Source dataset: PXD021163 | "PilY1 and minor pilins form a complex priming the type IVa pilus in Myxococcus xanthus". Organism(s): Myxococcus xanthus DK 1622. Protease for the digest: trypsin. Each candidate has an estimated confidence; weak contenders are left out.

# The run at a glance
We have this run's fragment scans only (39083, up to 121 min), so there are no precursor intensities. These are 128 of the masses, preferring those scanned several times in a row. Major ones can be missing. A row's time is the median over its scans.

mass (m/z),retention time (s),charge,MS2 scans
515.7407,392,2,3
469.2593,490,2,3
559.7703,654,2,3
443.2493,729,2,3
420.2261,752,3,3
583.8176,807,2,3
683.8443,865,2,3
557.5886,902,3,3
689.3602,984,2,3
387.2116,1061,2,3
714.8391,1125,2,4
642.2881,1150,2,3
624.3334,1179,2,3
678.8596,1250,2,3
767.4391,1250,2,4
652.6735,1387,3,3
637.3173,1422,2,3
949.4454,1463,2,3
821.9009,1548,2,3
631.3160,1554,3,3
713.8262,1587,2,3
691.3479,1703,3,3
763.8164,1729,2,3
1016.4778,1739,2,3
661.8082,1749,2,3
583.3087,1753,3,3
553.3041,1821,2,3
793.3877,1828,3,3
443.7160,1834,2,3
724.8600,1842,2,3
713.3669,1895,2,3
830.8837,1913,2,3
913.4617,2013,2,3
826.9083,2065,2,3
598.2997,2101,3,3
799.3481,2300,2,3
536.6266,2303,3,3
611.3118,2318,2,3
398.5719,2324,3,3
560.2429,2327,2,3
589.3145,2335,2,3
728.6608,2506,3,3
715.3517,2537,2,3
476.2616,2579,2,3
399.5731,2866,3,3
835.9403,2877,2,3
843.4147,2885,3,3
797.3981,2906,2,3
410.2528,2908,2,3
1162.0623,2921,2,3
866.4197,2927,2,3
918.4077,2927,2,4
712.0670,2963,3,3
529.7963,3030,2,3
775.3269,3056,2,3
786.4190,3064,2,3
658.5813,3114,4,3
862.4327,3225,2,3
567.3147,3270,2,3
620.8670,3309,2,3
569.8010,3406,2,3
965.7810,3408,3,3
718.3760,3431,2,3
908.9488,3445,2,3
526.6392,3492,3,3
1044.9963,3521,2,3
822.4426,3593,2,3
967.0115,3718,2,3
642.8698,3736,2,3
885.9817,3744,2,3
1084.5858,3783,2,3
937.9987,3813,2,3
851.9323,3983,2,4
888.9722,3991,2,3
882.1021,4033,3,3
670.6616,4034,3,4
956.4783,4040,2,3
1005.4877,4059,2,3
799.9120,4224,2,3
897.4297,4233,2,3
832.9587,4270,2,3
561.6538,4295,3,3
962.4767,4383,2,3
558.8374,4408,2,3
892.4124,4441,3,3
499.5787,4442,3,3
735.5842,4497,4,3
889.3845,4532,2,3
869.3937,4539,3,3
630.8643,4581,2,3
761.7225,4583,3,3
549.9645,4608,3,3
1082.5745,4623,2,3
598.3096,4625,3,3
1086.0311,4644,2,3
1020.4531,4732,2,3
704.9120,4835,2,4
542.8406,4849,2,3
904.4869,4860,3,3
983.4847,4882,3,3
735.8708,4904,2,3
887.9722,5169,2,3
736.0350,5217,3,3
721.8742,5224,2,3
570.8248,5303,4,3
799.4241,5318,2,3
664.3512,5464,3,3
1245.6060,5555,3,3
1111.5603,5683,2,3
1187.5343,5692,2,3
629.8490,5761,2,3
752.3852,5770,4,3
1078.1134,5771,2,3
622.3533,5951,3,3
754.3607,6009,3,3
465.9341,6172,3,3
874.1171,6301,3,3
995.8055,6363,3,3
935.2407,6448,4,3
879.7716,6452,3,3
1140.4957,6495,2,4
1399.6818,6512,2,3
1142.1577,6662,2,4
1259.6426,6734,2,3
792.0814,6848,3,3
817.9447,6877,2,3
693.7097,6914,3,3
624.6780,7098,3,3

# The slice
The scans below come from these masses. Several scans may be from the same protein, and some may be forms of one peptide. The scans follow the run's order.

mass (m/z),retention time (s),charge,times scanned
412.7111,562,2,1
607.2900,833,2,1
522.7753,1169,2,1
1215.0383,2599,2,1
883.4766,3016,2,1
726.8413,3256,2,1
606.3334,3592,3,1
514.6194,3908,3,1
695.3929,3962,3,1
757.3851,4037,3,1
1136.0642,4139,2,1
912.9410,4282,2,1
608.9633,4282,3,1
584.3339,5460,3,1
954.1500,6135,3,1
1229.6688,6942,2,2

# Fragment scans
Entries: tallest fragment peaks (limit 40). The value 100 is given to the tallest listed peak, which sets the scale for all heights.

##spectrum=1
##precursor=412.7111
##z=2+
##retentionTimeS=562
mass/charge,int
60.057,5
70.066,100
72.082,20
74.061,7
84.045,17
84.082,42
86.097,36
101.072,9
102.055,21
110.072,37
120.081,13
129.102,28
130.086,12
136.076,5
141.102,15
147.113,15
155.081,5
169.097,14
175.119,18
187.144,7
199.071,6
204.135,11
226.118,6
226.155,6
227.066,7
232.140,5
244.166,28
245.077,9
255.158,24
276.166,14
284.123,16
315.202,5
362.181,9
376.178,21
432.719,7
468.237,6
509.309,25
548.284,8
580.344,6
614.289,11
Rank 1: EDAPPAPK
Confidence in the match: 0.99
Lower-ranked matches: none in contention
From: Dienelactone hydrolase family protein (MXAN_7109, Q1CWK1)
Peak annotations: imm P = 70.07, imm K-17 = 84.08, y1-18 = 129.10, y2 = 244.17, y5 = 509.31, y5^2+ = 255.16, a1 = 102.06, imm E-18 = 84.05, internal-DAP = 284.12, y1 = 147.11, y1-17 = 130.09, b2 = 245.08, b2-18 = 227.07, y6 = 580.34, y2-18 = 226.16, y3 = 315.20

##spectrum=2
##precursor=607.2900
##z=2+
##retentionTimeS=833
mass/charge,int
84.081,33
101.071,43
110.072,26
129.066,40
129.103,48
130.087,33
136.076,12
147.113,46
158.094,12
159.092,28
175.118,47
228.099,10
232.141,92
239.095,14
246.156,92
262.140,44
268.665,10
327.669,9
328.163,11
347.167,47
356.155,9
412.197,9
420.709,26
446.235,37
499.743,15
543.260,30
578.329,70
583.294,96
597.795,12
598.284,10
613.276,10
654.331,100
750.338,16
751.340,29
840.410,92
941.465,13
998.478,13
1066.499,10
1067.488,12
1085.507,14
Rank 1: GASGTWAHAEAR
Confidence in the match: 0.99
Lower-ranked matches: none in contention
From: Nucleotidyltransferase family protein (MXAN_2043, Q1DAQ1)
Peak annotations: y6 = 654.33, y5 = 583.29, y7 = 840.41, y2 = 246.16, y1 = 175.12, a2 = 101.07, b2 = 129.07, y4 = 446.24, y10^2+ = 543.26, imm W = 159.09, y7^2+ = 420.71, imm H = 110.07, b8-18 = 750.34, y9^2+ = 499.74, y10 = 1085.51, y8 = 941.47, y9 = 998.48, y1-17 = 158.09, b7-18 = 613.28, parent-18^2+ = 598.28, b5-18 = 356.16, y7-17^2+ = 412.20, y6^2+ = 327.67

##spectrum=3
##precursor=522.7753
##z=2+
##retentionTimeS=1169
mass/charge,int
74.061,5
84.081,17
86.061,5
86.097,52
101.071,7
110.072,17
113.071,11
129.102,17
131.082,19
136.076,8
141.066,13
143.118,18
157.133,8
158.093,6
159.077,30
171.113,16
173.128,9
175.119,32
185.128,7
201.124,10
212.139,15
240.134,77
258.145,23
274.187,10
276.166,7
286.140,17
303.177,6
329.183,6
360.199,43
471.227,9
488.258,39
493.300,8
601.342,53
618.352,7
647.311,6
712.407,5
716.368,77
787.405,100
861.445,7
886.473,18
Rank 1: GTVADLQGGAR
Confidence in the match: 0.99
Lower-ranked matches: none in contention
From: Uncharacterized protein (MXAN_4685, Q1D3C2)
Peak annotations: y8 = 787.41, y7 = 716.37, b3-18 = 240.13, y6 = 601.34, imm L/I = 86.10, y4 = 360.20, y5 = 488.26, y1 = 175.12, b2 = 159.08, b3 = 258.15, a2 = 131.08, y9 = 886.47, internal-VA-28 = 143.12, internal-VAD = 286.14, internal-VA = 171.11, b2-18 = 141.07, internal-TV = 201.12, internal-TV-28 = 173.13, y5-17 = 471.23, imm Q = 101.07, y3 = 303.18, y1-17 = 158.09, b4 = 329.18, imm T = 74.06

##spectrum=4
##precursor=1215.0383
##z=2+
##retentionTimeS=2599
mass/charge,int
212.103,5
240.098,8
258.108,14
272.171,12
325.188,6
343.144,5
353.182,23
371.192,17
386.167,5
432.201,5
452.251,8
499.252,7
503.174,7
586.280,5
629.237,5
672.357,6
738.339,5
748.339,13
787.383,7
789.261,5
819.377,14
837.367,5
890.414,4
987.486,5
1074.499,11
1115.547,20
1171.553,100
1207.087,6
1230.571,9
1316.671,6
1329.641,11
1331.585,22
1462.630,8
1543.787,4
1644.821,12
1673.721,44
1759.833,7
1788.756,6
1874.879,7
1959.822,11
Rank 1: EQLVGNDPNMC(cam)PPSAAGGTTC(cam)PR
Confidence in the match: 0.99
Lower-ranked matches: none in contention
From: Uncharacterized protein (MXAN_4685, Q1D3C2)
Peak annotations: y12 = 1171.55, y16 = 1673.72, b3-18 = 353.18, y13 = 1331.59, b3 = 371.19, b2 = 258.11, y8 = 819.38, y7 = 748.34, y2 = 272.17, y11 = 1074.50, y19 = 1959.82, b2-18 = 240.10, b4-18 = 452.25, y14 = 1462.63, internal-PNMC(cam) = 503.17, y17 = 1788.76, internal-VGND = 386.17, b7-18 = 738.34, internal-PN = 212.10, internal-PNM = 343.14, y16^2+ = 837.37, y3 = 432.20, y12^2+ = 586.28, y9 = 890.41

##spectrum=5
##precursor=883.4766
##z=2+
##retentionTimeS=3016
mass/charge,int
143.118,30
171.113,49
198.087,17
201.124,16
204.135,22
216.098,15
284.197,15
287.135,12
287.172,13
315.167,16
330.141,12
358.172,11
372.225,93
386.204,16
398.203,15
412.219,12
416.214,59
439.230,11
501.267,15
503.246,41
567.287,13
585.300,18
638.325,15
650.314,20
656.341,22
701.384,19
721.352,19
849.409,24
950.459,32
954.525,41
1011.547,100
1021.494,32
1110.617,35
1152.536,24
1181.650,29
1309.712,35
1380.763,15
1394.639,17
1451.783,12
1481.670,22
Rank 1: GSAVAAGAAVGPGVSLEPGAK
Confidence in the match: 0.99
Lower-ranked matches: none in contention
From: Nucleotidyltransferase family protein (MXAN_2043, Q1DAQ1)
Peak annotations: y11 = 1011.55, y4 = 372.23, y10 = 954.53, y15 = 1309.71, y12 = 1110.62, y13 = 1181.65, b9 = 656.34, y7 = 701.38, b8 = 585.30, b3-18 = 198.09, b4 = 315.17, y2-17 = 201.12, b5 = 386.20, b3 = 216.10, b9-18 = 638.33, y5 = 501.27, a4 = 287.17, b8-18 = 567.29, y17 = 1451.78, b6-18 = 439.23
Probably co-isolated: AVISGGQMATGAAFSPDGK (2+), giving b2 = 171.11, y2 = 204.14, b3 = 284.20, y4 = 416.21, y5 = 503.25, y6 = 650.31, y7 = 721.35, y9 = 849.41, y10 = 950.46, y11 = 1021.49, y12 = 1152.54, y15 = 1394.64, y16 = 1481.67

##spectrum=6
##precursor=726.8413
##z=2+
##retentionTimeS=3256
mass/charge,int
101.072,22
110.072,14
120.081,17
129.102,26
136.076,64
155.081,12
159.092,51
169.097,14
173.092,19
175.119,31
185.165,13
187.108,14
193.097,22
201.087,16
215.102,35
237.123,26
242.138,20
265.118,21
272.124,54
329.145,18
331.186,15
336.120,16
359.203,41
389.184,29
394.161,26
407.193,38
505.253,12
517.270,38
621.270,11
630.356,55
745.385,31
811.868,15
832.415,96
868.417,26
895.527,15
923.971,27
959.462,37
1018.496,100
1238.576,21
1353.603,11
Rank 1: VDGYWSDLGTPSR
Confidence in the match: 0.99
Lower-ranked matches: none in contention
From: Nucleotidyltransferase family protein (MXAN_2043, Q1DAQ1)
Peak annotations: y9 = 1018.50, y8 = 832.42, imm Y = 136.08, y6 = 630.36, b3 = 272.12, imm W = 159.09, y3 = 359.20, y5 = 517.27, b2 = 215.10, y7 = 745.39, y1 = 175.12, y11 = 1238.58, internal-DGY = 336.12, a2 = 187.11, y12 = 1353.60, b5 = 621.27

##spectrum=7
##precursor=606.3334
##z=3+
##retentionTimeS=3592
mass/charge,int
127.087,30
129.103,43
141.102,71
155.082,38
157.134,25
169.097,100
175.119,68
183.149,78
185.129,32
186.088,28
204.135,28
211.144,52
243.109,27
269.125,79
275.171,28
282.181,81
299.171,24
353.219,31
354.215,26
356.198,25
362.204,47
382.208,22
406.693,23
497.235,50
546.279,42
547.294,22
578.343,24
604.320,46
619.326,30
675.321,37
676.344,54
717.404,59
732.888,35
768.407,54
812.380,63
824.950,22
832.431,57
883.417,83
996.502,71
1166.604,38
Rank 1: APLAINAGIIAHEYAHR
Confidence in the match: 0.99
Lower-ranked matches: none in contention
From: Uncharacterized protein (MXAN_4685, Q1D3C2)
Peak annotations: b2 = 169.10, y7 = 883.42, b3 = 282.18, internal-PL-28 = 183.15, a2 = 141.10, y8 = 996.50, y1 = 175.12, y6 = 812.38, y12^2+ = 676.34, y14^2+ = 768.41, internal-PL = 211.14, y4 = 546.28, y10 = 1166.60, y5 = 675.32, y13^2+ = 732.89, internal-LA = 185.13, b4 = 353.22, y11^2+ = 619.33, internal-NA = 186.09, internal-NAG = 243.11, internal-LA-28 = 157.13, internal-AIN = 299.17, y6^2+ = 406.69, y15^2+ = 824.95

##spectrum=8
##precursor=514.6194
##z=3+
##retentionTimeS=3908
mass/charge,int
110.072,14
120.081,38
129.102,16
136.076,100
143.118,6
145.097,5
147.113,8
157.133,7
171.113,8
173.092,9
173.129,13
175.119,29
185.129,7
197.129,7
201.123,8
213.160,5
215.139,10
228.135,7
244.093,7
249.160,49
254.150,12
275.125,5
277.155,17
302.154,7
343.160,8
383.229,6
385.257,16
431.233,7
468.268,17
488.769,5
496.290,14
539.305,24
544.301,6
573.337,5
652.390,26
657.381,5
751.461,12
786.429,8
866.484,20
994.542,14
Rank 1: YLATVQDVLAGHVR
Confidence in the match: 0.99
Lower-ranked matches: none in contention
From: Nucleotidyltransferase family protein (MXAN_2043, Q1DAQ1)
Peak annotations: imm Y = 136.08, a2 = 249.16, y1 = 175.12, y6 = 652.39, y5 = 539.31, y8 = 866.48, b2 = 277.16, y4 = 468.27, y9 = 994.54, imm H = 110.07, internal-TV-28 = 173.13, y7 = 751.46, internal-AT = 173.09, internal-TV = 201.12, internal-VQD = 343.16, b4-18 = 431.23, internal-LA-28 = 157.13, internal-LA = 185.13, internal-VQ = 228.14, internal-QD = 244.09, internal-VL = 213.16, internal-AT-28 = 145.10, y9-18^2+ = 488.77

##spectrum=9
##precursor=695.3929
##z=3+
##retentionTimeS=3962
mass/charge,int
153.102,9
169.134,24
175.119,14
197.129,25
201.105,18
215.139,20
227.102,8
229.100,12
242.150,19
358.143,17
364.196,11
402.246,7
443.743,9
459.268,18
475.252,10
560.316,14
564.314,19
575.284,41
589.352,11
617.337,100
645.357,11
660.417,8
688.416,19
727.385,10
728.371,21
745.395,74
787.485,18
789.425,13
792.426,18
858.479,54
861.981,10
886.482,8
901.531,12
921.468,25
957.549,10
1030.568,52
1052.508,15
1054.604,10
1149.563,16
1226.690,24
Rank 1: AGLPLHVVNEPVIQGTGGGIR
Confidence in the match: 0.99
Lower-ranked matches: none in contention
From: Nucleotidyltransferase family protein (MXAN_2043, Q1DAQ1)
Peak annotations: y7 = 617.34, y8 = 745.40, y9 = 858.48, b10 = 1030.57, internal-PV = 197.13, b12 = 1226.69, internal-PV-28 = 169.13, y8-17 = 728.37, b7 = 688.42, b11^2+ = 564.31, b3 = 242.15, y5 = 459.27, b8 = 787.49, y1 = 175.12, y6 = 560.32, b9 = 901.53, y8-18^2+ = 364.20, b6 = 589.35, y8-18 = 727.39, y10 = 957.55, y11 = 1054.60, internal-EP = 227.10, a7 = 660.42, y4 = 402.25

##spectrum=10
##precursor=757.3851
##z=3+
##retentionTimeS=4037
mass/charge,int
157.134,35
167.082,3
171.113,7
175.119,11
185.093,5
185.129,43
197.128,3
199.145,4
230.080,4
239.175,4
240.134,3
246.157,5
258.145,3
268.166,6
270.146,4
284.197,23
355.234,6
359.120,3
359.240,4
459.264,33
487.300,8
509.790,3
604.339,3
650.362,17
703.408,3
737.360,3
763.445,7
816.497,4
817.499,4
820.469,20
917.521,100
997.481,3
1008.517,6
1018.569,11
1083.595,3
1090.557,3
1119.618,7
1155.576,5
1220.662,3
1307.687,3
Rank 1: AIVASYNDESTTTPGLYQLAR
Confidence in the match: 0.99
Lower-ranked matches: none in contention
From: Uncharacterized protein (MXAN_4685, Q1D3C2)
Peak annotations: y8 = 917.52, b2 = 185.13, a2 = 157.13, y8^2+ = 459.26, b3 = 284.20, y7 = 820.47, y5 = 650.36, y9 = 1018.57, y1 = 175.12, y4 = 487.30, y10 = 1119.62, y6 = 763.45, internal-VA = 171.11, b4 = 355.23, internal-PGL = 268.17, y2 = 246.16, y3 = 359.24, internal-VAS = 258.15, y11 = 1220.66, y12 = 1307.69, y9^2+ = 509.79, internal-NDE = 359.12, internal-VAS-18 = 240.13

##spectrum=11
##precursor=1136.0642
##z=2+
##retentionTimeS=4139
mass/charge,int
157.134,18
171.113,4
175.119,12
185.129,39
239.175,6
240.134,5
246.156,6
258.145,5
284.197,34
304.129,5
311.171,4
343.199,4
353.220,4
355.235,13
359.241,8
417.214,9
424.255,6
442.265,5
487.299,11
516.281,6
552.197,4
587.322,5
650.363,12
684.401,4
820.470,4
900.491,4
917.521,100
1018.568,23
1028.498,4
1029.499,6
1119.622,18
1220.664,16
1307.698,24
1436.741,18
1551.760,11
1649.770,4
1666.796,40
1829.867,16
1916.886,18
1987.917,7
Against scan 10, the neutral mass is about 0.98 Da heavier. The peaks in common include scan 10's y4, y5, y7, y8, y9, y10, y11 and y12.
Rank 1: AIVASYN(deam)DESTTTPGLYQLAR
Confidence in the match: 0.99
Lower-ranked matches: none in contention
From: Uncharacterized protein (MXAN_4685, Q1D3C2)
Peak annotations: y8 = 917.52, y15 = 1666.80, b2 = 185.13, b3 = 284.20, y12 = 1307.70, y9 = 1018.57, y17 = 1916.89, a2 = 157.13, y10 = 1119.62, y13 = 1436.74, y16 = 1829.87, y11 = 1220.66, b4 = 355.24, y5 = 650.36, y1 = 175.12, y14 = 1551.76, y4 = 487.30, y3 = 359.24, y18 = 1987.92, b5-18 = 424.26, y2 = 246.16, internal-VAS = 258.15, b5 = 442.27, b6-18 = 587.32, internal-VAS-18 = 240.13, y15-17 = 1649.77, y7 = 820.47, internal-VA = 171.11, y8-17 = 900.49

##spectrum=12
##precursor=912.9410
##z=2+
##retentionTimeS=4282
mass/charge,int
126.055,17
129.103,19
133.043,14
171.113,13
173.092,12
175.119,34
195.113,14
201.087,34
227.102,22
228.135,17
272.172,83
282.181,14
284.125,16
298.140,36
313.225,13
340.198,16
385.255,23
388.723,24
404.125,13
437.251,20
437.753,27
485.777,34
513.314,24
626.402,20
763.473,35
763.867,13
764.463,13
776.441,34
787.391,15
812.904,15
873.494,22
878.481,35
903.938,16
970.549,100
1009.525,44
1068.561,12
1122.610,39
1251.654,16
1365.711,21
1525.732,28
Rank 1: EAVC(cam)NELMDHLQIPR
Confidence in the match: 0.99
Lower-ranked matches: none in contention
From: Uncharacterized protein (MXAN_4685, Q1D3C2)
Peak annotations: y2 = 272.17, y8 = 1009.53, y9 = 1122.61, y7 = 878.48, b2 = 201.09, y1 = 175.12, y12 = 1525.73, y4 = 513.31, y3 = 385.26, y11 = 1365.71, y5 = 626.40, y10 = 1251.65, parent-18^2+ = 903.94, y13^2+ = 812.90, imm C(cam) = 133.04, internal-C(cam)NE = 404.13, internal-AV = 171.11, a2 = 173.09
Probably co-isolated: SAVPIAPKPDFAMPEAAAPPPPPAAAPR (3+), giving b8 = 764.46, y8 = 776.44, y9 = 873.49, y10 = 970.55

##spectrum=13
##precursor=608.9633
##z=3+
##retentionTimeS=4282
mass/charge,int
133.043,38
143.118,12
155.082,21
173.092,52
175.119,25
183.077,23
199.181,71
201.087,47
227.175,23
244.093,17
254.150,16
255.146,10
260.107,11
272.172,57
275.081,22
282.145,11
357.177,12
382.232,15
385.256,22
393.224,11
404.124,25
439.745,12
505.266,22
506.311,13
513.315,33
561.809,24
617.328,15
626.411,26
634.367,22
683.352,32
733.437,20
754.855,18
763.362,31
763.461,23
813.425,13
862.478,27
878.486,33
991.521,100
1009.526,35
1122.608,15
The same neutral mass as scan 12, in a different charge state and at about the same time. Recurring here: scan 12's b2, y1, y2, y3, y4, y7, y8 and y9.
Rank 1: EAVC(cam)NELMDHLQIPR
Confidence in the match: 0.99
Lower-ranked matches: none in contention
From: Uncharacterized protein (MXAN_4685, Q1D3C2)
Peak annotations: y8-18 = 991.52, y2 = 272.17, a2 = 173.09, b2 = 201.09, imm C(cam) = 133.04, y8 = 1009.53, y7 = 878.49, y4 = 513.32, y11^2+ = 683.35, y12^2+ = 763.36, internal-C(cam)NE = 404.12, y1 = 175.12, y9^2+ = 561.81, b2-18 = 183.08, y6 = 763.46, y3 = 385.26, y8^2+ = 505.27, internal-C(cam)N = 275.08, y12-17^2+ = 754.86, internal-NE = 244.09, y9 = 1122.61, y6^2+ = 382.23, y10-18^2+ = 617.33, y7^2+ = 439.75, internal-NEL = 357.18, internal-VC(cam) = 260.11, b3-18 = 282.15, y2-17 = 255.15
Probably co-isolated: LIEEVQLAFR (2+), giving b2 = 227.18, y3 = 393.22, y4 = 506.31, y5 = 634.37, y6 = 733.44, y7 = 862.48

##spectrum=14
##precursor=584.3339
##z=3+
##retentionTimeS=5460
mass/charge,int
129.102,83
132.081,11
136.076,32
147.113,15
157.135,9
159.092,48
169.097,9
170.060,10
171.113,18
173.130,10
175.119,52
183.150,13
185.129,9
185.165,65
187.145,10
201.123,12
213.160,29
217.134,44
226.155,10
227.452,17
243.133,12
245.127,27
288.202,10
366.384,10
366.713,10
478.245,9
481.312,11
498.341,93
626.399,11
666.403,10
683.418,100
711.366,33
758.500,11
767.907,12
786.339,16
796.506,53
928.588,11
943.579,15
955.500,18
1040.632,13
Rank 1: WPKPAMPFLGQPLLR
Confidence in the match: 0.99
Lower-ranked matches: none in contention
From: Nucleotidyltransferase family protein (MXAN_2043, Q1DAQ1)
Peak annotations: y6 = 683.42, y4 = 498.34, y7 = 796.51, y1 = 175.12, imm W = 159.09, internal-PF-28 = 217.13, b6 = 711.37, internal-PF = 245.13, b8 = 955.50, internal-LG = 171.11, y8 = 943.58, y9 = 1040.63, y5 = 626.40, y4-17 = 481.31, internal-PK = 226.16, y2 = 288.20, y6-17 = 666.40, b8^2+ = 478.25, internal-PA = 169.10

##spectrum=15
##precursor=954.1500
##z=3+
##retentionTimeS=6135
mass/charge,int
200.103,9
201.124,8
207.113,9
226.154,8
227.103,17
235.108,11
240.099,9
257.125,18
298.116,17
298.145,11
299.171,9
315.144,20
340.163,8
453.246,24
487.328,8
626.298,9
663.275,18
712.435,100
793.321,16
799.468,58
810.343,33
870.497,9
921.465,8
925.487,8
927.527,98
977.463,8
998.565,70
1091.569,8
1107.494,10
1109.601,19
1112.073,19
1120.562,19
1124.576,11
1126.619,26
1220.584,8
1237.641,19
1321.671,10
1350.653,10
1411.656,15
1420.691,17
Rank 1: AYN(deam)GQQFPEALSLWQQAGASPGANILK
Confidence in the match: 0.85
Lower-ranked matches: something else (0.15)
From: Uncharacterized protein (MXAN_4685, Q1D3C2)
Peak annotations: y7 = 712.44, y10 = 927.53, y11 = 998.57, y8 = 799.47, b7 = 810.34, y12 = 1126.62, internal-PGANI = 453.25, internal-WQ = 315.14, y12-17 = 1109.60, b6 = 663.28, internal-QQ = 257.13, b13 = 1420.69, internal-PE = 227.10, b7-17 = 793.32, b2 = 235.11, a2 = 207.11, internal-QA = 200.10, internal-ANI = 299.17, y9 = 870.50, y4 = 487.33, internal-PGAN = 340.16, internal-LS = 201.12

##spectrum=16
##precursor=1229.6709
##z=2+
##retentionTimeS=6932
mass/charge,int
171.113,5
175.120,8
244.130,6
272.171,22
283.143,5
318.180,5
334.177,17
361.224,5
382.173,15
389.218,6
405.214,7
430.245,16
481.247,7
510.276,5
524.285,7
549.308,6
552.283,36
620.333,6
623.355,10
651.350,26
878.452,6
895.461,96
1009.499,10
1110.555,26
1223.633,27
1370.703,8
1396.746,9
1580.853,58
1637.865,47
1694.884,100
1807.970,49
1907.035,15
Rank 1: no peptide assigned

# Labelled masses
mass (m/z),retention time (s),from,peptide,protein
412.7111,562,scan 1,EDAPPAPK,Dienelactone hydrolase family protein (Q1CWK1)
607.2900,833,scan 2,GASGTWAHAEAR,Nucleotidyltransferase family protein (Q1DAQ1)
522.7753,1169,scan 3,GTVADLQGGAR,Uncharacterized protein (Q1D3C2)
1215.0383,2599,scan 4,EQLVGNDPNMC(cam)PPSAAGGTTC(cam)PR,Uncharacterized protein (Q1D3C2)
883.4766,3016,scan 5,GSAVAAGAAVGPGVSLEPGAK,Nucleotidyltransferase family protein (Q1DAQ1)
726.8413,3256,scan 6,VDGYWSDLGTPSR,Nucleotidyltransferase family protein (Q1DAQ1)
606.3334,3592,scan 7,APLAINAGIIAHEYAHR,Uncharacterized protein (Q1D3C2)
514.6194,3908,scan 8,YLATVQDVLAGHVR,Nucleotidyltransferase family protein (Q1DAQ1)
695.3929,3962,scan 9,AGLPLHVVNEPVIQGTGGGIR,Nucleotidyltransferase family protein (Q1DAQ1)
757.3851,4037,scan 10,AIVASYNDESTTTPGLYQLAR,Uncharacterized protein (Q1D3C2)
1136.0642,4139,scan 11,AIVASYN(deam)DESTTTPGLYQLAR,Uncharacterized protein (Q1D3C2)
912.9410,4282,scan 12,EAVC(cam)NELMDHLQIPR,Uncharacterized protein (Q1D3C2)
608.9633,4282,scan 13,EAVC(cam)NELMDHLQIPR,Uncharacterized protein (Q1D3C2)
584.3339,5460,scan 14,WPKPAMPFLGQPLLR,Nucleotidyltransferase family protein (Q1DAQ1)
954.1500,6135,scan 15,AYN(deam)GQQFPEALSLWQQAGASPGANILK,Uncharacterized protein (Q1D3C2)
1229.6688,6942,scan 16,unassigned,-

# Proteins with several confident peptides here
- Scans 2, 5, 6, 8, 9 and 14: 6 peptides of Nucleotidyltransferase family protein (MXAN_2043, Q1DAQ1). These scans cover residues 21-35, 71-91, 213-239, 255-266 and 280-300 of its 342 residues.
- Scans 3, 4, 7, 10, 11, 12, 13 and 15: 6 peptides of Uncharacterized protein (MXAN_4685, Q1D3C2). These scans cover residues 26-36, 159-175, 181-207, 309-329 and 358-395 of its 398 residues.